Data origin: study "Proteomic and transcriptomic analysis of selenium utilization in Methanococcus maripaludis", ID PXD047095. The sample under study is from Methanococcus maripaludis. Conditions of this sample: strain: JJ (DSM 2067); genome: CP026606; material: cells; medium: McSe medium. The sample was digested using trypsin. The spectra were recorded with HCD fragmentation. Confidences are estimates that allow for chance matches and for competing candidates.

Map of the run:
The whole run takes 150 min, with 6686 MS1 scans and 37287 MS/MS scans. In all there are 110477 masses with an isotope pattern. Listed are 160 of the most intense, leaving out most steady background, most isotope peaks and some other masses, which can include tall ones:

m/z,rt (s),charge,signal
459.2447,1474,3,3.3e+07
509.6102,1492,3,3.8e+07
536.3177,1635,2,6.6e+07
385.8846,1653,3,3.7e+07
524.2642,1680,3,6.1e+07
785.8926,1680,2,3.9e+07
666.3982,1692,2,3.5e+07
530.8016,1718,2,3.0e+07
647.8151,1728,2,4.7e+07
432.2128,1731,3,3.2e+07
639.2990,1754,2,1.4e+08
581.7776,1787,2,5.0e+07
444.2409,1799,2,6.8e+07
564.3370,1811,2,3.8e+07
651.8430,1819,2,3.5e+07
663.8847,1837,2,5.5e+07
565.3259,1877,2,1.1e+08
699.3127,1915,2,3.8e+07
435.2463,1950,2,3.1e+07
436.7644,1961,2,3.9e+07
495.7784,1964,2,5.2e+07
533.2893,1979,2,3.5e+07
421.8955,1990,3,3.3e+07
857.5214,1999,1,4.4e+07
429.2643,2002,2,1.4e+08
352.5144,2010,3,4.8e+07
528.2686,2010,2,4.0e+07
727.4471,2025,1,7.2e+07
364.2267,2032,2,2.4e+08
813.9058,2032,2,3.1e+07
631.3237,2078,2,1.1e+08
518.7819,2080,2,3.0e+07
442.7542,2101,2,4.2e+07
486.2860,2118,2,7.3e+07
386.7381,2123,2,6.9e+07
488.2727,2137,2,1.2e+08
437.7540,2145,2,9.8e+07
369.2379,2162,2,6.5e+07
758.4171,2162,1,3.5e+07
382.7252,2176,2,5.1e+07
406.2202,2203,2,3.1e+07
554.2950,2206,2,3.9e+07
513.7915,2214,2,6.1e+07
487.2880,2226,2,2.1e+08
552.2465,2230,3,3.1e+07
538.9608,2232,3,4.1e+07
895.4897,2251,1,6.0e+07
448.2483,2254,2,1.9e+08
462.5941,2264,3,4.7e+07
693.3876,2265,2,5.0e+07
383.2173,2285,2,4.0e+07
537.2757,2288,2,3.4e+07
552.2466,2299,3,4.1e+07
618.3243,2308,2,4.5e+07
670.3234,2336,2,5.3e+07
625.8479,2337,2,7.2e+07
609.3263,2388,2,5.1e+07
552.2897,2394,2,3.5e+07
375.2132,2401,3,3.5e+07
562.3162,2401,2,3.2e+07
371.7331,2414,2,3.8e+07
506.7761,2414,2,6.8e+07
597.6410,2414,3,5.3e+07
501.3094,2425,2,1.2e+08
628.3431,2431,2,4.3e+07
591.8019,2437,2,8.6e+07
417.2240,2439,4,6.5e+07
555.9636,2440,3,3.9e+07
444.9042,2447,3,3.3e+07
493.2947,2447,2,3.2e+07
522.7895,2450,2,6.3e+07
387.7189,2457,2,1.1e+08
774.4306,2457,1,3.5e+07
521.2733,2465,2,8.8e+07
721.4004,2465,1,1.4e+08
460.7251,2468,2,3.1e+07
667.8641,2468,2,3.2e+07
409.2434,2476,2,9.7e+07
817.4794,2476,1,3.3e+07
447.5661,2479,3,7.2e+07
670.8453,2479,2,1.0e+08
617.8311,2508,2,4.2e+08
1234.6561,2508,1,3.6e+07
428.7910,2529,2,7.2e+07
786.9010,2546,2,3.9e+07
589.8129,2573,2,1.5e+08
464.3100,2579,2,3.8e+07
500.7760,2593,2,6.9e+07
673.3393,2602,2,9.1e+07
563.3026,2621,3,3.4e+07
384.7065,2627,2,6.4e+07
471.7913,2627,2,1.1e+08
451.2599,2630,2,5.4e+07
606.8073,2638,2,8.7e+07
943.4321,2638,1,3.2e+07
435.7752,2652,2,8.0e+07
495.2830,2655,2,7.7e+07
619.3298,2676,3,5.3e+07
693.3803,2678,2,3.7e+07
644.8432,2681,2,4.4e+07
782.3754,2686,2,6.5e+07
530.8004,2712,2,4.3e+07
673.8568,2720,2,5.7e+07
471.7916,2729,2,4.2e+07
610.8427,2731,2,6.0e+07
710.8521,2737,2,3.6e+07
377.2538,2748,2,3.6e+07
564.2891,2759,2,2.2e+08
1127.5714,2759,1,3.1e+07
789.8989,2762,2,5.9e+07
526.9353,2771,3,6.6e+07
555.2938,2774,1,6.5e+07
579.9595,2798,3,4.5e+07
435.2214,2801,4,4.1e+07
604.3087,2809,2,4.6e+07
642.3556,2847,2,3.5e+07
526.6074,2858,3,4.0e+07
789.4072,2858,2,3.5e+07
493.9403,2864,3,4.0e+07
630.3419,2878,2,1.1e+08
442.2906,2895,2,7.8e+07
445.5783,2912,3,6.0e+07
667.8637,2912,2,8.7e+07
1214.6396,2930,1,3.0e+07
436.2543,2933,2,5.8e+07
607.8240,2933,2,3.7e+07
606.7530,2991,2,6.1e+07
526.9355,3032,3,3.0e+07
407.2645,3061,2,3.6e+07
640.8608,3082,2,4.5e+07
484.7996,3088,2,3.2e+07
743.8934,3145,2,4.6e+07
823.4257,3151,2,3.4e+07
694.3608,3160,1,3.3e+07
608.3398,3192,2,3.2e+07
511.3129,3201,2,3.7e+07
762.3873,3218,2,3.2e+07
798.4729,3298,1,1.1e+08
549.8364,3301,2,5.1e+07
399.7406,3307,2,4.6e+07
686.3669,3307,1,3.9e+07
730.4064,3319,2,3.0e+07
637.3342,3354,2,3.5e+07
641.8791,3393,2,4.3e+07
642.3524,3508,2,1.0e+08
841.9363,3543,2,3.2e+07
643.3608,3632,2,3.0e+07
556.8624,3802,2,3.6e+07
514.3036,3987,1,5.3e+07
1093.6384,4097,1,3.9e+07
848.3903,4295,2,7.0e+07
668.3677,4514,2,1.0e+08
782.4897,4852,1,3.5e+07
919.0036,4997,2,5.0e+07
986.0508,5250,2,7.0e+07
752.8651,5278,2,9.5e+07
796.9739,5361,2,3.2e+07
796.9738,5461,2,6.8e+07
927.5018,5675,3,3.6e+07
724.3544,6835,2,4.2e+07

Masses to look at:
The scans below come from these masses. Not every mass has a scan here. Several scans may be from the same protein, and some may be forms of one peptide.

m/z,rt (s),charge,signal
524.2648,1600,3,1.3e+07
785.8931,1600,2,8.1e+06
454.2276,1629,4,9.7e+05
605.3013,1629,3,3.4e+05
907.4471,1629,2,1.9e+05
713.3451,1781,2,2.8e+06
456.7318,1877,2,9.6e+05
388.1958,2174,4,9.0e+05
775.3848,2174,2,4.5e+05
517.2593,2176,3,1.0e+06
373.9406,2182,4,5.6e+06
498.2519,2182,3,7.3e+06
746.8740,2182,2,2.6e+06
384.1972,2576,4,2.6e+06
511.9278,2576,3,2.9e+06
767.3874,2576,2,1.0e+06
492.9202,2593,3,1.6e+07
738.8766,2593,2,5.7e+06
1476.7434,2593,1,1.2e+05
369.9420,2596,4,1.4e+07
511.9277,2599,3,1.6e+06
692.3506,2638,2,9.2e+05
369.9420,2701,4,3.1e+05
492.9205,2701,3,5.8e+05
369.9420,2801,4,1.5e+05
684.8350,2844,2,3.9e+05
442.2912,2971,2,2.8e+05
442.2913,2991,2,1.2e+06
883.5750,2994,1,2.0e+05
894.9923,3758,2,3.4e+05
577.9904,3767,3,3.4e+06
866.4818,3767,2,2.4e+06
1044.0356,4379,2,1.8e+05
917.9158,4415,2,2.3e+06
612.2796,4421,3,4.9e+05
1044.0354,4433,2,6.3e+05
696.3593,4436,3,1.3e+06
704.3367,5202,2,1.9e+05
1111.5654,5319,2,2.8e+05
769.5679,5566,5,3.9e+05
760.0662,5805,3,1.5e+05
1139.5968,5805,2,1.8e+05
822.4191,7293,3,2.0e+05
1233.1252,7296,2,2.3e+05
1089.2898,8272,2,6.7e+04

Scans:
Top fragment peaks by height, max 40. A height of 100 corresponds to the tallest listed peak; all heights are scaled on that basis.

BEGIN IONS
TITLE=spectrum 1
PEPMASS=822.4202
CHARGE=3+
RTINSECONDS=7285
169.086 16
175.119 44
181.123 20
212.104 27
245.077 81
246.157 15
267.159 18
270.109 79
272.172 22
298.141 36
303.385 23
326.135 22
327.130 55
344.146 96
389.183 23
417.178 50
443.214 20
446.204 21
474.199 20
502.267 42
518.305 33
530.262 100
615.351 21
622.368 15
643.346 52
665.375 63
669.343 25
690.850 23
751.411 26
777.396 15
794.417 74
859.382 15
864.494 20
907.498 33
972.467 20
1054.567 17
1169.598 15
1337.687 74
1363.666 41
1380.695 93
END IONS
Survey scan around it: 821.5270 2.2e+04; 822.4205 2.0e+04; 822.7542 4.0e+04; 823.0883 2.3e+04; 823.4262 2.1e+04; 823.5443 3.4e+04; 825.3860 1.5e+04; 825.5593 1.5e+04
Proposed peptide: EDVVPGDFLIPNDFLEFTK[Carbamyl]AR
Assignment confidence: 90%
Alternatives: n/a
From: Probable S-methyl-5'-thioinosine phosphorylase (MMJJ_09000, A0A2L1CAF0)
Labelled peaks: y1 175.119; y2 246.157; y4 518.305; y5 665.375; y6 794.417; y7 907.498; y8 1054.567; y9 1169.598; y11 1380.695; y11++ 690.850; b2 245.077; b3 344.146; b4 443.214; b8 859.382; b9 972.467; y6-NH3 777.396; y11-NH3 1363.666; b3-H2O 326.135; internal PN 212.104; internal PGD 270.109; internal PND 327.130; internal PGDF 417.178; internal PNDF 474.199; internal PGDFL 530.262; internal PGDFLI 643.346

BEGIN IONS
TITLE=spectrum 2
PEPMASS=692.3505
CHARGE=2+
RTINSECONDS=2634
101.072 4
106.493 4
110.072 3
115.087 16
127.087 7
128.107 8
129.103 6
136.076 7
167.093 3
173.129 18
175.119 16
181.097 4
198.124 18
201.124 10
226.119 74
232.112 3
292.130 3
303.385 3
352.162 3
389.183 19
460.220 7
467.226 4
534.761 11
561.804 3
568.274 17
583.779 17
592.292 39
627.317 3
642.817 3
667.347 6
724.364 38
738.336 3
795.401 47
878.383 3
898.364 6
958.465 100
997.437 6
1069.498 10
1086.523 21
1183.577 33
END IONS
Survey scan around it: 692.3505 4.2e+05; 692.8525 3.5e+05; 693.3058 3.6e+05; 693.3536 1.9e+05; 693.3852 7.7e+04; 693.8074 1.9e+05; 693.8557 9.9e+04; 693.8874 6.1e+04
Proposed peptide: VTPQYAGVTYER
Assignment confidence: 99%
Alternatives: n/a
From: F420-dependent formate dehydrogenase 1 subunit alpha (fdhA1, Q6LXQ1)
Labelled peaks: y1 175.119; y3 467.226; y4 568.274; y5 667.347; y6 724.364; y7 795.401; y8 958.465; y9 1086.523; y10 1183.577; y10++ 592.292; y11++ 642.817; b2 201.124; y9-NH3 1069.498; y9-H2O++ 534.761; y10-NH3++ 583.779; a2 173.129; internal PQ-CO 198.124; internal PQ 226.119; internal QY 292.130; internal PQY 389.183; internal PQYA 460.220; Imm-Q 101.072; Imm-Y 136.076

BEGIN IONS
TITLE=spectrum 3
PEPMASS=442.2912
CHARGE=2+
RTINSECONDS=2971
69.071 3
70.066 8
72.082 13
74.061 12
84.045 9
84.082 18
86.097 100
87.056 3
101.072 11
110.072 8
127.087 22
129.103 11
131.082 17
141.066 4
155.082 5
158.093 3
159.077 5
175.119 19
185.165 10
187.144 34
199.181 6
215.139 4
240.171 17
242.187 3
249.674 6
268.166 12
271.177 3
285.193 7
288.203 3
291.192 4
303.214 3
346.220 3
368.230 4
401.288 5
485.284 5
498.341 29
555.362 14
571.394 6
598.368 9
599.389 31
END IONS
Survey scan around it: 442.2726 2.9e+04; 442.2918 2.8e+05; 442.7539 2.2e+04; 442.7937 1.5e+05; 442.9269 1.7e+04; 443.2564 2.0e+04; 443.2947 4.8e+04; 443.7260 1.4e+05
Proposed peptide: LK[Carbamyl]TPLIR
Assignment confidence: 85%
Alternatives: other (15%)
From: F420-dependent formate dehydrogenase 1 subunit alpha (fdhA1, Q6LXQ1)
Labelled peaks: y1 175.119; y2 288.203; y3 401.288; y4 498.341; y4++ 249.674; y5 599.389; b2 285.193; y1-NH3 158.093; y2-NH3 271.177; y5-H2O++ 291.192; b2-NH3 268.166; b3-H2O 368.230; Imm-P 70.066; Imm-T 74.061; Imm-L/I 86.097

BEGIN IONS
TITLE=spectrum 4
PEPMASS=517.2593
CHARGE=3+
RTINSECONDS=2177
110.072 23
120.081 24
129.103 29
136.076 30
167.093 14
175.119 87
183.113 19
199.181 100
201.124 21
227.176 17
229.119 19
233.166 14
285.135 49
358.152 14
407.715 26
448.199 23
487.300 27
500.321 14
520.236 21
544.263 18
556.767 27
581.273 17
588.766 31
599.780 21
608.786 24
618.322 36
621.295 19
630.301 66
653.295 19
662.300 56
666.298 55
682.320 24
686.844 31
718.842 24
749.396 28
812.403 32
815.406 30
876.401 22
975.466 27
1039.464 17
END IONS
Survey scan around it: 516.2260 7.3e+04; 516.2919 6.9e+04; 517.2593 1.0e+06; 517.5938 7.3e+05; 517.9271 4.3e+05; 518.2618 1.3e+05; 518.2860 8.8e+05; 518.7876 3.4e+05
Proposed peptide: IIFHYH[Carbamidomethyl]TGTM[Oxidation]TR
Assignment confidence: 90%
Alternatives: n/a
From: F420-dependent formate dehydrogenase 1 subunit alpha (fdhA1, Q6LXQ1)
Labelled peaks: y1 175.119; y5 581.273; y6 682.320; y7 876.401; y8 1039.464; y8++ 520.236; y9++ 588.766; y10++ 662.300; y11++ 718.842; b2 227.176; y6-CH4SO 618.322; y7-CH4SO 812.403; y8-CH4SO 975.466; y9-CH4SO++ 556.767; y10-CH4SO++ 630.301; y10-H2O++ 653.295; y11-CH4SO++ 686.844; a2 199.181; internal FH 285.135; internal YH[Carbamidomethyl] 358.152; internal FHY 448.199; Imm-H 110.072; Imm-F 120.081; Imm-Y 136.076

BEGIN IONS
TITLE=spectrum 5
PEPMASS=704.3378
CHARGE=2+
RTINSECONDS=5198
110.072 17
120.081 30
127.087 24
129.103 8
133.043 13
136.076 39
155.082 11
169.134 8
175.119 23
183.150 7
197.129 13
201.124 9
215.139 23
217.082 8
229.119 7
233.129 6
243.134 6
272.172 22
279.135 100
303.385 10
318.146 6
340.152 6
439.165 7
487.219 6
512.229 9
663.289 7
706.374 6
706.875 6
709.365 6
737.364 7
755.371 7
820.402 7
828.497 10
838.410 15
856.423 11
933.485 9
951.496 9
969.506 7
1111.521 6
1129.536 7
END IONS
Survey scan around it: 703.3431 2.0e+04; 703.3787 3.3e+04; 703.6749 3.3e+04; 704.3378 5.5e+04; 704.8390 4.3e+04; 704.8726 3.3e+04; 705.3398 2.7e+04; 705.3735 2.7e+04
Proposed peptide: ELDFIHTIC[Carbamidomethyl]PY
Assignment confidence: 99%
Alternatives: n/a
From: F420-dependent formate dehydrogenase 1 subunit alpha (fdhA1, Q6LXQ1)
Labelled peaks: y2 279.135; y3 439.165; b2 243.134; b6 755.371; b7 856.423; b8 969.506; b9 1129.536; b3-H2O 340.152; b4-H2O 487.219; b6-H2O 737.364; b7-H2O 838.410; b8-H2O 951.496; b9-H2O 1111.521; a2 215.139; internal LD-CO 201.124; internal LD 229.119; internal HTIC[Carbamidomethyl] 512.229; Imm-H 110.072; Imm-F 120.081; Imm-C(cam) 133.043; Imm-Y 136.076

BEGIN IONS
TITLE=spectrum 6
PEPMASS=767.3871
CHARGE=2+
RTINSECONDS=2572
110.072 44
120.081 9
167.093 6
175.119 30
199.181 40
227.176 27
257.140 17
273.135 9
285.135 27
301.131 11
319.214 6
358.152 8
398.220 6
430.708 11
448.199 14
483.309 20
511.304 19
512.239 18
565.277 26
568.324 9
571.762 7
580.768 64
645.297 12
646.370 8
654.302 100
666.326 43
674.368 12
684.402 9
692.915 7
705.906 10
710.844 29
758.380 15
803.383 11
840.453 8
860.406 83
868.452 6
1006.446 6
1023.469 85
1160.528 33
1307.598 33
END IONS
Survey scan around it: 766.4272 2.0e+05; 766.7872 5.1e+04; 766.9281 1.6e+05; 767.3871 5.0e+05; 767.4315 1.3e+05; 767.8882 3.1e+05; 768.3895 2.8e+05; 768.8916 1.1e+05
Relative to scan 4, the neutral mass is about 16.00 Da lighter. The peaks in common include scan 4's b2 and y1. Shifted by that mass, divided by the ion's charge: that scan's y5 to 565.277, y6 to 666.326, y7 to 860.406, y8 to 1023.469, y8++ to 512.239.
Proposed peptide: IIFHYH[Carbamidomethyl]TGTMTR
Assignment confidence: 75%
Alternatives: other (25%)
From: F420-dependent formate dehydrogenase 1 subunit alpha (fdhA1, Q6LXQ1), if the peptide is right
Labelled peaks: y1 175.119; y5 565.277; y6 666.326; y7 860.406; y7++ 430.708; y8 1023.469; y8++ 512.239; y9 1160.528; y9++ 580.768; y10 1307.598; y10++ 654.302; y11++ 710.844; b2 227.176; b4 511.304; b5 674.368; b6 868.452; y8-NH3 1006.446; y9-H2O++ 571.762; y10-H2O++ 645.297; a2 199.181; a4 483.309; a5 646.370; a6 840.453; p-H2O++ 758.380; internal FH-CO 257.140; internal HY-CO 273.135; internal FH 285.135; internal HY 301.131; internal YH[Carbamidomethyl] 358.152; internal IFH 398.220; internal FHY 448.199; Imm-H 110.072; Imm-F 120.081

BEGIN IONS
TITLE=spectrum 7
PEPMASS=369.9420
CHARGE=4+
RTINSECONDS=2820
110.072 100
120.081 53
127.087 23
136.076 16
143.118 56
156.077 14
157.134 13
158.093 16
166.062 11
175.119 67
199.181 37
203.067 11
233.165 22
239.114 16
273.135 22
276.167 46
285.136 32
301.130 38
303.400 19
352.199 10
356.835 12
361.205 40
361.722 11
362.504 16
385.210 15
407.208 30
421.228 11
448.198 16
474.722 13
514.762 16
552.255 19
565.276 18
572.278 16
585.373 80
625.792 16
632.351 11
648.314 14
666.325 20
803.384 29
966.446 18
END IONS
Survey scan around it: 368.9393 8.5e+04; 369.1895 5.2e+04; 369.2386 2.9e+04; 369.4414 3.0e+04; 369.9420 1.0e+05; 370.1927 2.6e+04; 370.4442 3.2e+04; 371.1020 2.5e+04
Against scan 4, this peptide measures about 73.02 Da lighter. Shared peaks include that scan's y1. Moved by the same mass, divided by the ion's charge: that scan's y7 to 803.384, y8 to 966.446, y9++ to 552.255, y10++ to 625.792.
Proposed peptide: IIFHYHTGTMTR
Assignment confidence: 99%
Alternatives: n/a
From: F420-dependent formate dehydrogenase 1 subunit alpha (fdhA1, Q6LXQ1)
Labelled peaks: y1 175.119; y2 276.167; y3 407.208; y5 565.276; y6 666.325; y7 803.384; y8 966.446; y9++ 552.255; y10++ 625.792; y1-NH3 158.093; y6-H2O 648.314; y8-H2O++ 474.722; a2 199.181; internal HT 239.114; internal HY-CO 273.135; internal FH 285.136; internal HY 301.130; internal FHY 448.198; Imm-H 110.072; Imm-F 120.081; Imm-Y 136.076

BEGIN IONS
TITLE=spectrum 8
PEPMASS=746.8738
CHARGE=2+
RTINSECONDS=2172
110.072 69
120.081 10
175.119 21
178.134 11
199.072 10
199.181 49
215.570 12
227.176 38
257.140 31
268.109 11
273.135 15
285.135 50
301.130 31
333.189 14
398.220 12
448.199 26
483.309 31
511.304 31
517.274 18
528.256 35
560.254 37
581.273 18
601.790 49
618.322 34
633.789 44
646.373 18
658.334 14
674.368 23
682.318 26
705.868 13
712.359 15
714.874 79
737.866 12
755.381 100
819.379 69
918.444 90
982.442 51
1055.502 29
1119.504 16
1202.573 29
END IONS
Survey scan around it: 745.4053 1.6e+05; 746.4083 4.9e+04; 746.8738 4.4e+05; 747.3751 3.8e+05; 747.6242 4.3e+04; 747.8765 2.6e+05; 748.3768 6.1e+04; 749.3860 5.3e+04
Compared with scan 4, the neutral mass is about 57.02 Da lighter. The peaks in common include scan 4's b2, y1, y5 and y6. Moved by the same mass, divided by the ion's charge: scan 4's y7 to 819.379, y8 to 982.442, y9++ to 560.254, y10++ to 633.789.
Proposed peptide: IIFHYHTGTM[Oxidation]TR
Assignment confidence: 99%
Alternatives: n/a
From: F420-dependent formate dehydrogenase 1 subunit alpha (fdhA1, Q6LXQ1)
Labelled peaks: y1 175.119; y5 581.273; y6 682.318; y7 819.379; y8 982.442; y9 1119.504; y9++ 560.254; y10++ 633.789; b2 227.176; b4 511.304; b5 674.368; y5-CH4SO 517.274; y6-CH4SO 618.322; y7-CH4SO 755.381; y8-CH4SO 918.444; y9-CH4SO 1055.502; y9-CH4SO++ 528.256; y10-CH4SO 1202.573; y10-CH4SO++ 601.790; a2 199.181; a4 483.309; a5 646.373; p-CH4SO++ 714.874; p-H2O++ 737.866; internal IFH 398.220; internal FHY 448.199; Imm-H 110.072; Imm-F 120.081

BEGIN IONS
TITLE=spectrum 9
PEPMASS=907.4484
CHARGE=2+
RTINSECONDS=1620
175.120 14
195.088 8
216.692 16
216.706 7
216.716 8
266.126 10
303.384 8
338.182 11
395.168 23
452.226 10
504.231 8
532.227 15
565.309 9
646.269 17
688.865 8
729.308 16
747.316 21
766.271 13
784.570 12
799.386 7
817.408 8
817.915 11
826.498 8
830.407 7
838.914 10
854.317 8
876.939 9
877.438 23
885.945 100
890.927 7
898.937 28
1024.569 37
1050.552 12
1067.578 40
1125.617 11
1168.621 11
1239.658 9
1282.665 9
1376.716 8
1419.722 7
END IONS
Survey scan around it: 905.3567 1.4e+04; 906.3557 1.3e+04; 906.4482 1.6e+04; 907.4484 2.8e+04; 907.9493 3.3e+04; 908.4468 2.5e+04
Proposed peptide: HGAEHNTPPHK[Carbamyl]INYR
Assignment confidence: 85%
Alternatives: other (15%)
From: Probable S-methyl-5'-thioinosine phosphorylase (MMJJ_09000, A0A2L1CAF0)
Labelled peaks: y1 175.120; y2 338.182; y3 452.226; y4 565.309; y8 1067.578; y9 1168.621; y10 1282.665; y11 1419.722; y14++ 838.914; b2 195.088; b3 266.126; b4 395.168; b5 532.227; b6 646.269; b7 747.316; y8-NH3 1050.552; y14-NH3++ 830.407; b7-H2O 729.308; a5 504.231; p-NH3++ 898.937

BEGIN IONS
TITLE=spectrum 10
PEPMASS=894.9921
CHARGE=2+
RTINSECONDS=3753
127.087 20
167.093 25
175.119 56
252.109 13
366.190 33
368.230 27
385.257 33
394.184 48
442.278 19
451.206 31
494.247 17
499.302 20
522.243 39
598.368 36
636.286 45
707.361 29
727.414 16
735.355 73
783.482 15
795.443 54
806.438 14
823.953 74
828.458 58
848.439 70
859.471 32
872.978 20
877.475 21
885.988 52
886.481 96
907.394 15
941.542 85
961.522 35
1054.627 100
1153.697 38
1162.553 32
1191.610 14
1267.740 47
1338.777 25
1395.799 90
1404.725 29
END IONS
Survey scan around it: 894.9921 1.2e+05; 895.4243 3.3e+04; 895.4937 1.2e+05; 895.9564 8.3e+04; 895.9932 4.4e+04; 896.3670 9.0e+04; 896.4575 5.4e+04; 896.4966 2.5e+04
Proposed peptide: not identified

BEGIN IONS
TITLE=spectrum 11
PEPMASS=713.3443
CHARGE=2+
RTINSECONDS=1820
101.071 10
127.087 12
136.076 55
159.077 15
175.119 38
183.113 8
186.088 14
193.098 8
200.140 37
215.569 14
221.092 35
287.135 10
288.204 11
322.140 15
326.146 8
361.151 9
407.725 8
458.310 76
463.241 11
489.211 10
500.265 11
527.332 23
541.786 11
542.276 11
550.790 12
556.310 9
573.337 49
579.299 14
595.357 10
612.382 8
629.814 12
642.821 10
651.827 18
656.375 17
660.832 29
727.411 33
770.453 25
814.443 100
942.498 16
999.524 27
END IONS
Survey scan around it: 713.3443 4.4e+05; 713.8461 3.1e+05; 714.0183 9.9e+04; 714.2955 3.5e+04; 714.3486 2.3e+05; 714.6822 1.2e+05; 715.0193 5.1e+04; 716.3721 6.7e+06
Proposed peptide: YGTGQSAM[Carbamidomethyl]DGIIR
Assignment confidence: 25%
Alternatives: other (75%)
From: S-inosyl-L-homocysteine hydrolase (ahcY, Q6LYR8), if the peptide is right
Labelled peaks: y1 175.119; y2 288.204; y4 458.310; y5 573.337; b2 221.092; b3 322.140; y5-NH3 556.310; b4-H2O 361.151; b5-H2O 489.211; a2 193.098; internal TGQ 287.135; Imm-Q 101.071; Imm-Y 136.076

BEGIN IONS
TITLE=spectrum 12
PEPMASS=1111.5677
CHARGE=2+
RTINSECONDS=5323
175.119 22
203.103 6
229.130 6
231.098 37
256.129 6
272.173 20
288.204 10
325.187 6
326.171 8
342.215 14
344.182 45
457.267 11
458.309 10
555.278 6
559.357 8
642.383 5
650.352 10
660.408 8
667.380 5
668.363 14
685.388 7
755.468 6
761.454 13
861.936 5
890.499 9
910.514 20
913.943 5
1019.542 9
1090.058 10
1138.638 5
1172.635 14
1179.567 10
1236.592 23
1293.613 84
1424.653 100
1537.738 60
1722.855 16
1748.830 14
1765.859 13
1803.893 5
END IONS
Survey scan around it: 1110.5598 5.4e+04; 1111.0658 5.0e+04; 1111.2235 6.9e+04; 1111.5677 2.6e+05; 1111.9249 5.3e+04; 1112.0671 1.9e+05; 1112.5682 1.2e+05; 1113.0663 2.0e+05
Proposed peptide: TELIGK[Carbamyl]IMGGC[Carbamidomethyl]EETTTGIIR
Assignment confidence: 90%
Alternatives: n/a
From: S-inosyl-L-homocysteine hydrolase (ahcY, Q6LYR8)
Labelled peaks: y1 175.119; y2 288.204; y4 458.309; y5 559.357; y6 660.408; y7 761.454; y8 890.499; y9 1019.542; y10 1179.567; y11 1236.592; y12 1293.613; y13 1424.653; y14 1537.738; y16 1765.859; b2 231.098; b3 344.182; b4 457.267; b6 685.388; y16-NH3 1748.830; b3-H2O 326.171; b6-H2O 667.380; b6-NH3 668.363; a2 203.103; internal GK[Carbamyl] 229.130; internal IGK[Carbamyl] 342.215

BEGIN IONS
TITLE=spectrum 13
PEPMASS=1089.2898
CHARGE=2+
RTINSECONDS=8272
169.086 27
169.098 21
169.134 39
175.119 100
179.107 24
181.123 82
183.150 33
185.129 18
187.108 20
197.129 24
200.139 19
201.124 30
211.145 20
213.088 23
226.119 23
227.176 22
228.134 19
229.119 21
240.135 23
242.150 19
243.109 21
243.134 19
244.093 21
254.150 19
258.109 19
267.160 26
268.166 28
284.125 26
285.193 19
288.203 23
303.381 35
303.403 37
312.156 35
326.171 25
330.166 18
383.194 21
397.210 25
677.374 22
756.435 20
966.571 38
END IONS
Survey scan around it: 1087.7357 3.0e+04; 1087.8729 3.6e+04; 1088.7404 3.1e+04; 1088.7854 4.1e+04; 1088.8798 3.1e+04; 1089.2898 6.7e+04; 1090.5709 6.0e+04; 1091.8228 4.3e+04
Proposed peptide: unknown

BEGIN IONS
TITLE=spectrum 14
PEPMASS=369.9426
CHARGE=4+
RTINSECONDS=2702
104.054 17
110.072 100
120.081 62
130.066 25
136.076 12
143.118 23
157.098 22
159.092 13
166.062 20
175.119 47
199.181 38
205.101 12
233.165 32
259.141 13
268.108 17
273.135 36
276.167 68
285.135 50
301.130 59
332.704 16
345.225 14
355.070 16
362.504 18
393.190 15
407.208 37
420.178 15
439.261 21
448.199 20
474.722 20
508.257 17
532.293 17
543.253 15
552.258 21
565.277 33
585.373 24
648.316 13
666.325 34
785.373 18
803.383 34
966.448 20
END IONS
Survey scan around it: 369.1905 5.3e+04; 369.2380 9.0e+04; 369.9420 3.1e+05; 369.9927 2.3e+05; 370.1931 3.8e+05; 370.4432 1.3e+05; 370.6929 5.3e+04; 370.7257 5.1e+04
Same precursor as scan 7, but 2 min earlier. Recurring here: that scan's y1, y2, y3, y5, y6, y7, y8 and y9++.
Proposed peptide: IIFHYHTGTMTR
Assignment confidence: 99%
Alternatives: n/a
From: F420-dependent formate dehydrogenase 1 subunit alpha (fdhA1, Q6LXQ1)
Labelled peaks: y1 175.119; y2 276.167; y3 407.208; y4 508.257; y5 565.277; y6 666.325; y7 803.383; y8 966.448; y9++ 552.258; y2-NH3 259.141; y6-H2O 648.316; y7-H2O 785.373; y7-H2O++ 393.190; y8-H2O++ 474.722; y9-H2O++ 543.253; a2 199.181; internal HY-CO 273.135; internal FH 285.135; internal HY 301.130; internal FHY 448.199; Imm-M 104.054; Imm-H 110.072; Imm-F 120.081; Imm-Y 136.076

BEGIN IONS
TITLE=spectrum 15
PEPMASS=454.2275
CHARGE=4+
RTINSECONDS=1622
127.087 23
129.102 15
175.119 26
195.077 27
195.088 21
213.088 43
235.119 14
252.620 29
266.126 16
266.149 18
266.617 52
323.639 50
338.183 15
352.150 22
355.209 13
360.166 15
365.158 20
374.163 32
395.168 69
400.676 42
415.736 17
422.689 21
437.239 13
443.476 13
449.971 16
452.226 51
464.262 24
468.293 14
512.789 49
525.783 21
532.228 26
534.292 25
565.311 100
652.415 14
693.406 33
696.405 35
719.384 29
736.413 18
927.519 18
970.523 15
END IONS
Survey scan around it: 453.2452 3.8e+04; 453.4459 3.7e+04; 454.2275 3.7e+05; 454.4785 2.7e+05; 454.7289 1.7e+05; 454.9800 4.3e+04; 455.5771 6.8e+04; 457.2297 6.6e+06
The same neutral mass as scan 9, at another charge and at about the same time. Shared peaks include that scan's b2, b3, b4, b5, y1, y2, y3 and y4.
Proposed peptide: HGAEHNTPPHK[Carbamyl]INYR
Assignment confidence: 90%
Alternatives: n/a
From: Probable S-methyl-5'-thioinosine phosphorylase (MMJJ_09000, A0A2L1CAF0)
Labelled peaks: y1 175.119; y2 338.183; y3 452.226; y4 565.311; y5 736.413; y6++ 437.239; y7 970.523; y8++ 534.292; b2 195.088; b3 266.126; b4 395.168; b5 532.228; b5++ 266.617; b6++ 323.639; b7++ 374.163; b8++ 422.689; b10+++ 360.166; y5-NH3 719.384; y8-NH3++ 525.783; b7-H2O++ 365.158; p-NH3++++ 449.971; internal PH 235.119

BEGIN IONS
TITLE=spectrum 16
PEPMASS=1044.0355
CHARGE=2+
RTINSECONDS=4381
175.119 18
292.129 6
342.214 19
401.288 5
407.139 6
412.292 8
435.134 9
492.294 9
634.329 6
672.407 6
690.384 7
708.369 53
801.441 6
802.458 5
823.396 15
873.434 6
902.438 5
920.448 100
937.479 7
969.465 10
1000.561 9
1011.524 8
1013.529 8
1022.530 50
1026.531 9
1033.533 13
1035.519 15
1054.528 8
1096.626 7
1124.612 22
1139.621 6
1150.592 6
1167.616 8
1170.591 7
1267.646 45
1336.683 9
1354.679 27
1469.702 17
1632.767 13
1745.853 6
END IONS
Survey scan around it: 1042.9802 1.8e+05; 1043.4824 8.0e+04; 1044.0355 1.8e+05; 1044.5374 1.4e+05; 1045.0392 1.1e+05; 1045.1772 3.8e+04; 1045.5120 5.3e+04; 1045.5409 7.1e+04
Proposed peptide: VAK[Carbamyl]LYDSPHLPDSEAVFR
Assignment confidence: 60%
Alternatives: [Carbamyl]-VAKLYDSPHLPDSEAVFR (25%); other (15%)
From: DNA repair and recombination protein RadA (radA, P0CW58)
Labelled peaks for the leading candidate: y1 175.119; y4 492.294; y6 708.369; y7 823.396; y8 920.448; y9 1033.533; y10 1170.591; y11 1267.646; y11++ 634.329; y12 1354.679; y13 1469.702; y14 1632.767; y15 1745.853; y15++ 873.434; b3 342.214; b9 1054.528; b10 1167.616; y8-H2O 902.438; b10-NH3 1150.592; a10 1139.621; p-NH3++ 1035.519

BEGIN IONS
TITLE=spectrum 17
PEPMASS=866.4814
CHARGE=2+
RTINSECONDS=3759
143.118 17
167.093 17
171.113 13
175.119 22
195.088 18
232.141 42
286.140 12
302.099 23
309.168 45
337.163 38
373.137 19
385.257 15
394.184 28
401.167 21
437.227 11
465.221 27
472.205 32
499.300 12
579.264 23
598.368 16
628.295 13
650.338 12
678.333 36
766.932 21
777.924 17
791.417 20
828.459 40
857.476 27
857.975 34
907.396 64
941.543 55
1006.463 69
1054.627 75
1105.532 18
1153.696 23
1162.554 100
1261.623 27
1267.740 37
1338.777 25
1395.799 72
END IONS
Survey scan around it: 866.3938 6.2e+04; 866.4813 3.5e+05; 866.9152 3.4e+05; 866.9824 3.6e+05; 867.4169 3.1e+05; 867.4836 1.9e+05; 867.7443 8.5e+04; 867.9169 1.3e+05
Proposed peptide: AAGHGANVIITEVNPIR
Assignment confidence: 99%
Alternatives: n/a
From: S-inosyl-L-homocysteine hydrolase (ahcY, Q6LYR8)
Labelled peaks: y1 175.119; y3 385.257; y4 499.300; y5 598.368; y7 828.459; y8 941.543; y9 1054.627; y10 1153.696; y11 1267.740; y12 1338.777; y13 1395.799; y14++ 766.932; b4 337.163; b5 394.184; b6 465.221; b7 579.264; b8 678.333; b9 791.417; a4 309.168; a6 437.227; a8 650.338; p-H2O++ 857.476; p-NH3++ 857.975; internal GH-CO 167.093; internal GH 195.088
Further peaks fit a co-eluting peptide: AVDDAVGVVGC[Carbamidomethyl]TIEDGR [z=2] - b2 171.113; y2 232.141; b3 286.140; b4 401.167; b5 472.205; b7 628.295; y8 907.396; y9 1006.463; y10 1105.532; y11 1162.554; y12 1261.623

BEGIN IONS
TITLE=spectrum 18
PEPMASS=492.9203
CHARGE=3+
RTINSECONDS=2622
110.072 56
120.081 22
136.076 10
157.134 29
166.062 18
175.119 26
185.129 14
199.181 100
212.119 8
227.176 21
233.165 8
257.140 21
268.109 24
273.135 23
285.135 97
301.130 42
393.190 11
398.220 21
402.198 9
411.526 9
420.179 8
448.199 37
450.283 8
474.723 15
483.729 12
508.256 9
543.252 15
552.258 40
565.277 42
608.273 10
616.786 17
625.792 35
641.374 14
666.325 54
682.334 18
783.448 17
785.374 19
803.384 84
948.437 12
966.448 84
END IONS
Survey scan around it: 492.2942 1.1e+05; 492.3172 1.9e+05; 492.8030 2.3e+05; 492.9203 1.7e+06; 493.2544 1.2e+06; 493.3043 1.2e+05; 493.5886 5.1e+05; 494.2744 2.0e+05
The same neutral mass as scan 7, at another charge, but 3 min earlier. The peaks in common include scan 7's y1, y5, y6, y7, y8, y9++ and y10++.
Proposed peptide: IIFHYHTGTMTR
Assignment confidence: 99%
Alternatives: n/a
From: F420-dependent formate dehydrogenase 1 subunit alpha (fdhA1, Q6LXQ1)
Labelled peaks: y1 175.119; y4 508.256; y5 565.277; y6 666.325; y7 803.384; y7++ 402.198; y8 966.448; y8++ 483.729; y9++ 552.258; y10++ 625.792; y11++ 682.334; b2 227.176; y7-H2O 785.374; y7-H2O++ 393.190; y8-H2O 948.437; y8-H2O++ 474.723; y9-H2O++ 543.252; y10-H2O++ 616.786; a2 199.181; internal FH-CO 257.140; internal HY-CO 273.135; internal FH 285.135; internal HY 301.130; internal IFH 398.220; internal FHY 448.199; Imm-H 110.072; Imm-F 120.081; Imm-Y 136.076

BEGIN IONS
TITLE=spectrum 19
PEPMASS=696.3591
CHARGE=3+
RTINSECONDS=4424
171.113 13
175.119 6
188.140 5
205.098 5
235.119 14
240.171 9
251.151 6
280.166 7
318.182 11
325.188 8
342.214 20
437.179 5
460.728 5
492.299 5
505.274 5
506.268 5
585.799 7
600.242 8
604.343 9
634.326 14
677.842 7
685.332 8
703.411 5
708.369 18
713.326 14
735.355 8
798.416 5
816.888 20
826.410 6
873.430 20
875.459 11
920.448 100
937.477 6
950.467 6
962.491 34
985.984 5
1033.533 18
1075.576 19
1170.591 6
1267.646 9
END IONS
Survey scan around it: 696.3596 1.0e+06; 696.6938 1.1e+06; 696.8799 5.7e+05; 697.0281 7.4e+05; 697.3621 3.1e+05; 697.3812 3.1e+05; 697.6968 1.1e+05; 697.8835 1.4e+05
Proposed peptide: VAK[Carbamyl]LYDSPHLPDSEAVFR
Assignment confidence: 90%
Alternatives: n/a
From: DNA repair and recombination protein RadA (radA, P0CW58)
Labelled peaks: y1 175.119; y6 708.369; y8 920.448; y8++ 460.728; y9 1033.533; y10 1170.591; y10++ 585.799; y11 1267.646; y11++ 634.326; y12++ 677.842; y13++ 735.355; y14++ 816.888; y15++ 873.430; b2 171.113; b3 342.214; y16-NH3++ 950.467; y17-NH3++ 985.984; b3-NH3 325.188; internal PH 235.119; internal HL 251.151; internal AVF 318.182; internal DSPH 437.179

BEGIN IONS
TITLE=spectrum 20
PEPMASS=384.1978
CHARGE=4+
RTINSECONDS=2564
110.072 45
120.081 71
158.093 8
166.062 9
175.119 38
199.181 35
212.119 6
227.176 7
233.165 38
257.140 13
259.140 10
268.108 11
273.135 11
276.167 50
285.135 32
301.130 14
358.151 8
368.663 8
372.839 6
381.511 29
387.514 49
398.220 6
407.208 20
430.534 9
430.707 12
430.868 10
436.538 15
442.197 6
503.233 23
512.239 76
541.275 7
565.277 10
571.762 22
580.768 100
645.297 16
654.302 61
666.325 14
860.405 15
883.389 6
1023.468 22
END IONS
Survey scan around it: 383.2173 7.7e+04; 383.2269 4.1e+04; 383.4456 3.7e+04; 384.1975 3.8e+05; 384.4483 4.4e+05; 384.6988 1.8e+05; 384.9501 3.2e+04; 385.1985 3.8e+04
Against scan 14, this peptide measures about 57.02 Da heavier. Recurring here: scan 14's y1, y2, y3, y5 and y6. Moved by the same mass, divided by the ion's charge: scan 14's y7 to 860.405, y8 to 1023.468, y9++ to 580.768.
Proposed peptide: IIFHYH[Carbamidomethyl]TGTMTR
Assignment confidence: 90%
Alternatives: n/a
From: F420-dependent formate dehydrogenase 1 subunit alpha (fdhA1, Q6LXQ1)
Labelled peaks: y1 175.119; y2 276.167; y3 407.208; y5 565.277; y6 666.325; y7 860.405; y7++ 430.707; y8 1023.468; y8++ 512.239; y9++ 580.768; y9+++ 387.514; y10++ 654.302; y10+++ 436.538; b2 227.176; y1-NH3 158.093; y2-NH3 259.140; y8-H2O++ 503.233; y9-H2O++ 571.762; y10-H2O++ 645.297; a2 199.181; internal FH-CO 257.140; internal HY-CO 273.135; internal FH 285.135; internal HY 301.130; internal YH[Carbamidomethyl] 358.151; internal IFH 398.220; Imm-H 110.072; Imm-F 120.081

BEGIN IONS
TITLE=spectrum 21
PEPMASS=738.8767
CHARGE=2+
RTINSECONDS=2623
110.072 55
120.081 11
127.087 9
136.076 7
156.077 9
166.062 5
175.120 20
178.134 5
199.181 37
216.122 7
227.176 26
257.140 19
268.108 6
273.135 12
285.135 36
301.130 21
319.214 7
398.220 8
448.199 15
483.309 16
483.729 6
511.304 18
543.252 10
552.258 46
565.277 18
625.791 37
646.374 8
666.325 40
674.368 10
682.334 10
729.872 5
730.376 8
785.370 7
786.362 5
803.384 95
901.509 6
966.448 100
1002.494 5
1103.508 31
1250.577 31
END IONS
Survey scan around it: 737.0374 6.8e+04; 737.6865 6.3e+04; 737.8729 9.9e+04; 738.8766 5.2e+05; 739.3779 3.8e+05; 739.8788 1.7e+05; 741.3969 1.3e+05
The same neutral mass as scan 7, at another charge, but 3 min earlier. Shared peaks include scan 7's y1, y5, y6, y7, y8, y9++ and y10++.
Proposed peptide: IIFHYHTGTMTR
Assignment confidence: 99%
Alternatives: n/a
From: F420-dependent formate dehydrogenase 1 subunit alpha (fdhA1, Q6LXQ1)
Labelled peaks: y1 175.120; y5 565.277; y6 666.325; y7 803.384; y8 966.448; y8++ 483.729; y9 1103.508; y9++ 552.258; y10 1250.577; y10++ 625.791; y11++ 682.334; b2 227.176; b4 511.304; b5 674.368; y7-H2O 785.370; y7-NH3 786.362; y9-H2O++ 543.252; a2 199.181; a4 483.309; a5 646.374; p-H2O++ 729.872; internal FH-CO 257.140; internal HY-CO 273.135; internal FH 285.135; internal HY 301.130; internal IFH 398.220; internal FHY 448.199; Imm-H 110.072; Imm-F 120.081; Imm-Y 136.076; p-H2O++ isotope 730.376

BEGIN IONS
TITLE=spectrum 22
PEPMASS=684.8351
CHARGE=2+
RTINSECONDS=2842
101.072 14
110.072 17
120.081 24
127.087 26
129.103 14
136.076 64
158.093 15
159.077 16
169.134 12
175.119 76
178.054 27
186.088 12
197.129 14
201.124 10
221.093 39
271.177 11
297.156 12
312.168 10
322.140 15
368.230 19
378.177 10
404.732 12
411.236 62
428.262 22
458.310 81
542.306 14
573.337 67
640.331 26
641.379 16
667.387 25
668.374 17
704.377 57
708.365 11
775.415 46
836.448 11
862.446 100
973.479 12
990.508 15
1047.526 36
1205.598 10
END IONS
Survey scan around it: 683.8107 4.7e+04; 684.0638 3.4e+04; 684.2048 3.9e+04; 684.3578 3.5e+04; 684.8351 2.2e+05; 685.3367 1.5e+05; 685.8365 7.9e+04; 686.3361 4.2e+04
Proposed peptide: YGTGQSAMDGIIR
Assignment confidence: 99%
Alternatives: n/a
From: S-inosyl-L-homocysteine hydrolase (ahcY, Q6LYR8)
Labelled peaks: y1 175.119; y4 458.310; y5 573.337; y6 704.377; y7 775.415; y8 862.446; y9 990.508; y10 1047.526; y12 1205.598; b2 221.093; b3 322.140; y1-NH3 158.093; y2-NH3 271.177; y9-NH3 973.479; internal GT 159.077; internal GQ 186.088; Imm-Q 101.072; Imm-Y 136.076

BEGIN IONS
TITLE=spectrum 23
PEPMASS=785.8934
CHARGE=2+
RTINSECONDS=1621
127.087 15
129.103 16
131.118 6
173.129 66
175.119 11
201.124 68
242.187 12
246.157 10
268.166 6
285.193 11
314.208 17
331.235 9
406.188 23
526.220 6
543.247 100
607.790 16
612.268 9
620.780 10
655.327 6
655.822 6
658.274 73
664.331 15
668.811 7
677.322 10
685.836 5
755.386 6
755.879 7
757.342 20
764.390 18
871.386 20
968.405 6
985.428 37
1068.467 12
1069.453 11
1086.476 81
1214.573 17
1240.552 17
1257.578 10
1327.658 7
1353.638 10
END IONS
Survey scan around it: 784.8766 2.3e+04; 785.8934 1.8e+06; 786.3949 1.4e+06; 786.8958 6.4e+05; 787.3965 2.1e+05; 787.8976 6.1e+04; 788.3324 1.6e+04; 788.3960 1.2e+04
Proposed peptide: TVIK[Carbamyl]TNNVDHC[Carbamidomethyl]AR
Assignment confidence: 85%
Alternatives: other (15%)
From: F420-dependent formate dehydrogenase 1 subunit alpha (fdhA1, Q6LXQ1) (or a close relative)
Labelled peaks: y1 175.119; y2 246.157; y3 406.188; y4 543.247; y5 658.274; y6 757.342; y7 871.386; y8 985.428; y9 1086.476; y10 1257.578; y11++ 685.836; b2 201.124; b3 314.208; y4-NH3 526.220; y8-NH3 968.405; y9-H2O 1068.467; y9-NH3 1069.453; y10-NH3 1240.552; y10-NH3++ 620.780; y11-NH3 1353.638; y11-NH3++ 677.322; a2 173.129; internal IK[Carbamyl] 285.193

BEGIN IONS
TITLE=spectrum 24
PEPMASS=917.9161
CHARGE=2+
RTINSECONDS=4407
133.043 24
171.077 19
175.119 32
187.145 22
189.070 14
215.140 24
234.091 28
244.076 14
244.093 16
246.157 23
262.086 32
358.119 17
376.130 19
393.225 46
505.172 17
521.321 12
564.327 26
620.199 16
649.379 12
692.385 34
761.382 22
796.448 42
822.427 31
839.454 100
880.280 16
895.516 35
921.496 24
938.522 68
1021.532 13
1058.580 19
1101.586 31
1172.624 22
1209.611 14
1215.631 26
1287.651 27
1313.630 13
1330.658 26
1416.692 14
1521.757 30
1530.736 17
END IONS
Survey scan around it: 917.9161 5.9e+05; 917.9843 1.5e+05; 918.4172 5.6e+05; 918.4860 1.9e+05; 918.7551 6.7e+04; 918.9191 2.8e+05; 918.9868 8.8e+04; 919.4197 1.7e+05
Proposed peptide: C[Carbamidomethyl]TNEDNYVFQK[Carbamyl]FAR
Assignment confidence: 90%
Alternatives: n/a
From: F420-dependent formate dehydrogenase 1 subunit alpha (fdhA1, Q6LXQ1)
Labelled peaks: y1 175.119; y2 246.157; y3 393.225; y4 564.327; y5 692.385; y6 839.454; y7 938.522; y8 1101.586; y9 1215.631; y10 1330.658; b2 262.086; b3 376.130; b4 505.172; b5 620.199; y6-NH3 822.427; y7-NH3 921.496; y10-NH3 1313.630; b2-H2O 244.076; b3-H2O 358.119; b7-NH3 880.280; a1 133.043; a2 234.091; internal NE 244.093

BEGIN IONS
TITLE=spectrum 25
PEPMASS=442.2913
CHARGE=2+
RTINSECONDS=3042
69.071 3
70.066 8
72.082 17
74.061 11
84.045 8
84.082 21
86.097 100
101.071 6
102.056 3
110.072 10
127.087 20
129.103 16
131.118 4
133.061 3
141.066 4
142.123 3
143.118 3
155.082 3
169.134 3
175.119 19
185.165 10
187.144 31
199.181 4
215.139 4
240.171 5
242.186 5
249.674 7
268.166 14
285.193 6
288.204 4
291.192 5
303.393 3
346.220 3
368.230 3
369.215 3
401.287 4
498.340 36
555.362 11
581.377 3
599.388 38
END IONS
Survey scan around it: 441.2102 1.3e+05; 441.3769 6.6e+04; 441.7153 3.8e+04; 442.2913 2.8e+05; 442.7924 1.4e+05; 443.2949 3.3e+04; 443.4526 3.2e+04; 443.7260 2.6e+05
The same precursor as scan 3. The peaks in common include scan 3's b2, y1, y2, y3, y4, y4++ and y5.
Proposed peptide: LK[Carbamyl]TPLIR
Assignment confidence: 85%
Alternatives: other (15%)
From: F420-dependent formate dehydrogenase 1 subunit alpha (fdhA1, Q6LXQ1)
Labelled peaks: y1 175.119; y2 288.204; y3 401.287; y4 498.340; y4++ 249.674; y5 599.388; b2 285.193; y5-H2O 581.377; y5-H2O++ 291.192; b2-NH3 268.166; b3-H2O 368.230; b3-NH3 369.215; Imm-P 70.066; Imm-T 74.061; Imm-L/I 86.097

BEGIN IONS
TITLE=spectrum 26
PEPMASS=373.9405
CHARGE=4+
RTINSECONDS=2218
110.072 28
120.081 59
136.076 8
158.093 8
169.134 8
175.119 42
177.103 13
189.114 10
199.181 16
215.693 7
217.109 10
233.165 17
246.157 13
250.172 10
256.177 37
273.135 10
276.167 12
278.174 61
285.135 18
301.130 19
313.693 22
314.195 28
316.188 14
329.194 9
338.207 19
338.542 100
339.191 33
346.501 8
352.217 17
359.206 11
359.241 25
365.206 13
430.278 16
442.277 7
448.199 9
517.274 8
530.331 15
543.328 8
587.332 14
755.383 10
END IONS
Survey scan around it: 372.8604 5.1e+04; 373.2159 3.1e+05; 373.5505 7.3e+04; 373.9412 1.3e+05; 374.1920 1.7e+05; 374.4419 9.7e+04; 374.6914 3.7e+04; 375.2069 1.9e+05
Proposed peptide: IIFHYHTGTM[Oxidation]TR
Assignment confidence: 60%
Alternatives: other (40%)
From: F420-dependent formate dehydrogenase 1 subunit alpha (fdhA1, Q6LXQ1), if the peptide is right
Labelled peaks: y1 175.119; y2 276.167; y1-NH3 158.093; y3-CH4SO 359.206; y5-CH4SO 517.274; y7-CH4SO 755.383; a2 199.181; internal FHY 448.199; Imm-H 110.072; Imm-F 120.081; Imm-Y 136.076

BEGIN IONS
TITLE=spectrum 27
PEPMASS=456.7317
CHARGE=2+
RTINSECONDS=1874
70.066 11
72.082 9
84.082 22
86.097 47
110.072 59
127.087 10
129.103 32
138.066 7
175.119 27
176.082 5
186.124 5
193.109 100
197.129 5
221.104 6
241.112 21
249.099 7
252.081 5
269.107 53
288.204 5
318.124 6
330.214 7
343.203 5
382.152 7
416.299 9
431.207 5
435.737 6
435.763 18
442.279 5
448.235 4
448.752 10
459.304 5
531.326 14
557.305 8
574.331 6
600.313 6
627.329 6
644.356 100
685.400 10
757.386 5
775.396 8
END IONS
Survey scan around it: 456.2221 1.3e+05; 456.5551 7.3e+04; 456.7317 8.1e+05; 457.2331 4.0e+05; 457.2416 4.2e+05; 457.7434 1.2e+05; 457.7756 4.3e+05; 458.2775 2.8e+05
Proposed peptide: HMPVLC[Carbamidomethyl]R
Assignment confidence: 98%
Alternatives: n/a
From: S-inosyl-L-homocysteine hydrolase (ahcY, Q6LYR8)
Labelled peaks: y1 175.119; y3 448.235; y5 644.356; y6 775.396; b2 269.107; y2-NH3 318.124; y3-NH3 431.207; y5-NH3 627.329; a2 241.112; internal PV 197.129; Imm-P 70.066; Imm-V 72.082; Imm-L/I 86.097; Imm-H 110.072

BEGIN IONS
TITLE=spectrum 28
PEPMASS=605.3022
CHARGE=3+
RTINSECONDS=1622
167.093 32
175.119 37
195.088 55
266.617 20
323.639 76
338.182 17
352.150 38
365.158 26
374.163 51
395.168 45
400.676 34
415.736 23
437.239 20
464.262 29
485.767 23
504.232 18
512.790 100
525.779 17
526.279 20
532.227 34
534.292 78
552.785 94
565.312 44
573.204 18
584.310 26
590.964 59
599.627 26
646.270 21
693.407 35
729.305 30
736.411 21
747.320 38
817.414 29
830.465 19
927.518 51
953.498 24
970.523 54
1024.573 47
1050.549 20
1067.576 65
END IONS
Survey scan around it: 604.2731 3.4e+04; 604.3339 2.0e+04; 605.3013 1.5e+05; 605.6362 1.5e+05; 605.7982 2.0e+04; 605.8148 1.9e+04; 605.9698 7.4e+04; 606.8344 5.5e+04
Same neutral mass as scan 9, at another charge and at about the same time. Recurring here: that scan's b4, b5, b6, b7, y1, y2, y4 and y8.
Proposed peptide: HGAEHNTPPHK[Carbamyl]INYR
Assignment confidence: 75%
Alternatives: other (25%)
From: Probable S-methyl-5'-thioinosine phosphorylase (MMJJ_09000, A0A2L1CAF0), if the peptide is right
Labelled peaks: y1 175.119; y2 338.182; y4 565.312; y5 736.411; y6++ 437.239; y7 970.523; y7++ 485.767; y8 1067.576; y8++ 534.292; b2 195.088; b4 395.168; b5 532.227; b5++ 266.617; b6 646.270; b6++ 323.639; b7 747.320; b7++ 374.163; y7-NH3 953.498; y8-NH3 1050.549; y8-NH3++ 525.779; b7-H2O 729.305; b7-H2O++ 365.158; a2 167.093; a5 504.232; p-NH3+++ 599.627; y8-NH3++ isotope 526.279

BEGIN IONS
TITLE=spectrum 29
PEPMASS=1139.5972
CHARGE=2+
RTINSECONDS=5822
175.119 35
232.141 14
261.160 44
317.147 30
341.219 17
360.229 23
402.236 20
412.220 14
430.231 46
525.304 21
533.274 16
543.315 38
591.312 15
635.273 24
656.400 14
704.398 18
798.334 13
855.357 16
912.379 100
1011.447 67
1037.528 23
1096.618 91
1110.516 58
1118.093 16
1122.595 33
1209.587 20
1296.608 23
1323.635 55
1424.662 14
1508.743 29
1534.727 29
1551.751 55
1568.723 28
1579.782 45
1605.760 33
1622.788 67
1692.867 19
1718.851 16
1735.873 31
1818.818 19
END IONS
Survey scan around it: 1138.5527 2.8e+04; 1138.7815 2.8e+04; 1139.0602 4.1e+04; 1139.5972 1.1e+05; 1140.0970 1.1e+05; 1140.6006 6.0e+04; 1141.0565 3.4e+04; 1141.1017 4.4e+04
Proposed peptide: TTNLLIAGK[Carbamyl]NVVVGGYGWC[Carbamidomethyl]GR
Assignment confidence: 90%
Alternatives: n/a
From: S-inosyl-L-homocysteine hydrolase (ahcY, Q6LYR8)
Labelled peaks: y1 175.119; y2 232.141; y5 635.273; y6 798.334; y7 855.357; y8 912.379; y9 1011.447; y10 1110.516; y11 1209.587; y12 1323.635; y14 1551.751; y15 1622.788; y16 1735.873; b3 317.147; b4 430.231; b5 543.315; b6 656.400; y14-NH3 1534.727; y15-NH3 1605.760; y16-NH3 1718.851; b4-H2O 412.220; b5-H2O 525.304; a4 402.236; internal NLL 341.219

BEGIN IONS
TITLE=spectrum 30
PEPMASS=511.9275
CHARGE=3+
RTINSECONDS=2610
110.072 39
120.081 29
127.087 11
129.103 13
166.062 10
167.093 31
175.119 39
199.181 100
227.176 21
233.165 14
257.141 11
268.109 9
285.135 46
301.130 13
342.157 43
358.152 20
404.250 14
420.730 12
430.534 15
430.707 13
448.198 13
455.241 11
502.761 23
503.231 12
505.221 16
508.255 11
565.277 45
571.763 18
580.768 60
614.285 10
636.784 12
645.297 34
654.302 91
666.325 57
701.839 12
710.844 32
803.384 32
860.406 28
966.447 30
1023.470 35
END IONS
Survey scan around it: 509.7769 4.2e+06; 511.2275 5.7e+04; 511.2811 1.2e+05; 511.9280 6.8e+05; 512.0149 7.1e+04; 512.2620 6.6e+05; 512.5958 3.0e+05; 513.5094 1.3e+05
The same neutral mass as scan 20, in a different charge state. The peaks in common include that scan's y1, y5, y6, y7, y7++, y8, y9++ and y10++.
Proposed peptide: IIFHYH[Carbamidomethyl]TGTMTR
Assignment confidence: 80%
Alternatives: IIFH[Carbamidomethyl]YHTGTMTR (5%)
From: F420-dependent formate dehydrogenase 1 subunit alpha (fdhA1, Q6LXQ1)
Labelled peaks for the leading candidate: y1 175.119; y4 508.255; y5 565.277; y6 666.325; y7 860.406; y7++ 430.707; y8 1023.470; y9++ 580.768; y10++ 654.302; y11++ 710.844; b2 227.176; y8-H2O++ 503.231; y9-H2O++ 571.763; y10-H2O++ 645.297; y11-H2O++ 701.839; a2 199.181; internal FH-CO 257.141; internal FH 285.135; internal HY 301.130; internal YH[Carbamidomethyl] 358.152; internal FHY 448.198; Imm-H 110.072; Imm-F 120.081

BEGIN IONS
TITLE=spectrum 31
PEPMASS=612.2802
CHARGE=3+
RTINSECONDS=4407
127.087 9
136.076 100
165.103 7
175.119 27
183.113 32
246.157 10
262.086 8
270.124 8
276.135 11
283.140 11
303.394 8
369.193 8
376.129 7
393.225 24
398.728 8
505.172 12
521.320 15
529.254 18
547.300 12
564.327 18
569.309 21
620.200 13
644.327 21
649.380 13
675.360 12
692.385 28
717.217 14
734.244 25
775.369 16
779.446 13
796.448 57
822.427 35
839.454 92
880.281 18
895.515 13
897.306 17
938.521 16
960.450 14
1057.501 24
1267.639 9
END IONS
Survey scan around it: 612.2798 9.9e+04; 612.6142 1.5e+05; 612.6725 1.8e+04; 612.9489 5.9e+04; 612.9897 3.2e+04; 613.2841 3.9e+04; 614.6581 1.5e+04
The same neutral mass as scan 24, in a different charge state and at about the same time. Recurring here: that scan's b5, y1, y2, y3, y4, y5, y6 and y7.
Proposed peptide: C[Carbamidomethyl]TNEDNYVFQK[Carbamyl]FAR
Assignment confidence: 90%
Alternatives: n/a
From: F420-dependent formate dehydrogenase 1 subunit alpha (fdhA1, Q6LXQ1)
Labelled peaks: y1 175.119; y2 246.157; y3 393.225; y4 564.327; y5 692.385; y6 839.454; y7 938.521; b2 262.086; b3 376.129; b4 505.172; b5 620.200; b6 734.244; b7 897.306; y4-NH3 547.300; y5-NH3 675.360; y6-NH3 822.427; b6-NH3 717.217; b7-NH3 880.281; internal FQ 276.135; Imm-Y 136.076

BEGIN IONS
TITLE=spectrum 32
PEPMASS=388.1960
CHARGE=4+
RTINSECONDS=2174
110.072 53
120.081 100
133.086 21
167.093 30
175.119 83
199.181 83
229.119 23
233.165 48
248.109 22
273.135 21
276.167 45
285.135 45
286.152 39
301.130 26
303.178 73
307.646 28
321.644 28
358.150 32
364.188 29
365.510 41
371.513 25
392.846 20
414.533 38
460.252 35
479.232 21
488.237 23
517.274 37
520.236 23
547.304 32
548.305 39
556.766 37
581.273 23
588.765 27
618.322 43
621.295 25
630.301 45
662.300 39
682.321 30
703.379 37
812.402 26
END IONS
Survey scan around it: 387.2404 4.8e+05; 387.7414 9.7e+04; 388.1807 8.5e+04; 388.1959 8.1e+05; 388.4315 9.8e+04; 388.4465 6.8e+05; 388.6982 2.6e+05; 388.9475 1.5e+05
The same neutral mass as scan 4, at another charge and at about the same time. Recurring here: that scan's y1, y5, y6, y8++, y9++ and y10++.
Proposed peptide: IIFHYH[Carbamidomethyl]TGTM[Oxidation]TR
Assignment confidence: 65%
Alternatives: IIFH[Carbamidomethyl]YHTGTM[Oxidation]TR (10%); other (25%)
From: F420-dependent formate dehydrogenase 1 subunit alpha (fdhA1, Q6LXQ1), if the peptide is right
Labelled peaks for the leading candidate: y1 175.119; y2 276.167; y5 581.273; y6 682.321; y8++ 520.236; y9++ 588.765; y9+++ 392.846; y10++ 662.300; y4-CH4SO 460.252; y5-CH4SO 517.274; y6-CH4SO 618.322; y7-CH4SO 812.402; y8-CH4SO++ 488.237; y9-CH4SO++ 556.766; y10-CH4SO++ 630.301; a2 199.181; Imm-H 110.072; Imm-F 120.081

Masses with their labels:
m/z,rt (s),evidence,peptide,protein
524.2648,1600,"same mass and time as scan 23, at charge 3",TVIK[Carbamyl]TNNVDHC[Carbamidomethyl]AR,fdhA1 (or a close relative)
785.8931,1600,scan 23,TVIK[Carbamyl]TNNVDHC[Carbamidomethyl]AR,fdhA1 (or a close relative)
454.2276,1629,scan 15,HGAEHNTPPHK[Carbamyl]INYR,Probable S-methyl-5'-thioinosine phosphorylase (A0A2L1CAF0)
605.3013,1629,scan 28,HGAEHNTPPHK[Carbamyl]INYR (uncertain),"Probable S-methyl-5'-thioinosine phosphorylase (A0A2L1CAF0), if the peptide is right"
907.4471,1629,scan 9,HGAEHNTPPHK[Carbamyl]INYR,Probable S-methyl-5'-thioinosine phosphorylase (A0A2L1CAF0)
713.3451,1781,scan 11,YGTGQSAM[Carbamidomethyl]DGIIR (only a guess),"ahcY, if the peptide is right"
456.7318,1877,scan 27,HMPVLC[Carbamidomethyl]R,ahcY
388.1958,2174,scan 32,IIFHYH[Carbamidomethyl]TGTM[Oxidation]TR (uncertain),"fdhA1, if the peptide is right"
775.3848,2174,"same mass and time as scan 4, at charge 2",IIFHYH[Carbamidomethyl]TGTM[Oxidation]TR,fdhA1
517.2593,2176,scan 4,IIFHYH[Carbamidomethyl]TGTM[Oxidation]TR,fdhA1
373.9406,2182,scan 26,IIFHYHTGTM[Oxidation]TR (uncertain),"fdhA1, if the peptide is right"
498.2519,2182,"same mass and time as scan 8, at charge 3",IIFHYHTGTM[Oxidation]TR,fdhA1
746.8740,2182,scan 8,IIFHYHTGTM[Oxidation]TR,fdhA1
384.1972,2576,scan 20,IIFHYH[Carbamidomethyl]TGTMTR,fdhA1
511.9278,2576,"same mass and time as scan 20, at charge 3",IIFHYH[Carbamidomethyl]TGTMTR,fdhA1
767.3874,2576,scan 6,IIFHYH[Carbamidomethyl]TGTMTR (uncertain),"fdhA1, if the peptide is right"
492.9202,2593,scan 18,IIFHYHTGTMTR,fdhA1
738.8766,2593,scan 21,IIFHYHTGTMTR,fdhA1
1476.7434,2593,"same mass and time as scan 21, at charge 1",IIFHYHTGTMTR,fdhA1
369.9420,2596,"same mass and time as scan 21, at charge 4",IIFHYHTGTMTR,fdhA1
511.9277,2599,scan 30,IIFHYH[Carbamidomethyl]TGTMTR (site uncertain),fdhA1
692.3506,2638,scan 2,VTPQYAGVTYER,fdhA1
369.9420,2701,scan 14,IIFHYHTGTMTR,fdhA1
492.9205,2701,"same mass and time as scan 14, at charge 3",IIFHYHTGTMTR,fdhA1
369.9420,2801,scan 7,IIFHYHTGTMTR,fdhA1
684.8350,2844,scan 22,YGTGQSAMDGIIR,ahcY
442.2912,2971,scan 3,LK[Carbamyl]TPLIR,fdhA1
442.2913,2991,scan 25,LK[Carbamyl]TPLIR,fdhA1
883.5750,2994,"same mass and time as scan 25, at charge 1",LK[Carbamyl]TPLIR,fdhA1
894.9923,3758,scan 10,unassigned,-
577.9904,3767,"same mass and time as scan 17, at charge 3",AAGHGANVIITEVNPIR,ahcY
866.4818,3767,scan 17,AAGHGANVIITEVNPIR,ahcY
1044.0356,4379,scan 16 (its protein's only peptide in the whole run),VAK[Carbamyl]LYDSPHLPDSEAVFR (site uncertain),radA (rests on one peptide)
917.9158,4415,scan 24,C[Carbamidomethyl]TNEDNYVFQK[Carbamyl]FAR,fdhA1
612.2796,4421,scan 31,C[Carbamidomethyl]TNEDNYVFQK[Carbamyl]FAR,fdhA1
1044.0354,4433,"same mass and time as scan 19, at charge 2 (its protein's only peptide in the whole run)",VAK[Carbamyl]LYDSPHLPDSEAVFR,radA (rests on one peptide)
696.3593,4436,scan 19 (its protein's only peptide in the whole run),VAK[Carbamyl]LYDSPHLPDSEAVFR,radA (rests on one peptide)
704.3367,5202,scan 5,ELDFIHTIC[Carbamidomethyl]PY,fdhA1
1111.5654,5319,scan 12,TELIGK[Carbamyl]IMGGC[Carbamidomethyl]EETTTGIIR,ahcY
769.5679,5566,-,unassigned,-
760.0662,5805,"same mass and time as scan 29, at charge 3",TTNLLIAGK[Carbamyl]NVVVGGYGWC[Carbamidomethyl]GR,ahcY
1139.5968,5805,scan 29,TTNLLIAGK[Carbamyl]NVVVGGYGWC[Carbamidomethyl]GR,ahcY
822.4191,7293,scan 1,EDVVPGDFLIPNDFLEFTK[Carbamyl]AR,Probable S-methyl-5'-thioinosine phosphorylase (A0A2L1CAF0)
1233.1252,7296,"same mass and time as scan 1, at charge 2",EDVVPGDFLIPNDFLEFTK[Carbamyl]AR,Probable S-methyl-5'-thioinosine phosphorylase (A0A2L1CAF0)
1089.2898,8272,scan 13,unassigned,-

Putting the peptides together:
- Scans 1, 9 and 15: 2 peptides of Probable S-methyl-5'-thioinosine phosphorylase (MMJJ_09000, A0A2L1CAF0). These scans cover residues 52-66 and 91-111 of its 260 residues. Scan 28 may belong here too.
- Scans 2, 3, 4, 5, 7, 8, 14, 18, 20, 21, 23, 24, 25, 30 and 31: 6 peptides of F420-dependent formate dehydrogenase 1 subunit alpha (fdhA1, Q6LXQ1). These scans cover residues 2-12, 61-67, 104-130, 498-509 and 569-580 of its 674 residues. 1 of the peptides could also come from a close relative. Scans 6, 26 and 32 may belong here too.
- Scans 12, 17, 22, 27 and 29: 5 peptides of S-inosyl-L-homocysteine hydrolase (ahcY, Q6LYR8). These scans cover residues 23-29, 136-155, 185-218 and 224-240 of its 415 residues. Scan 11 may belong here too.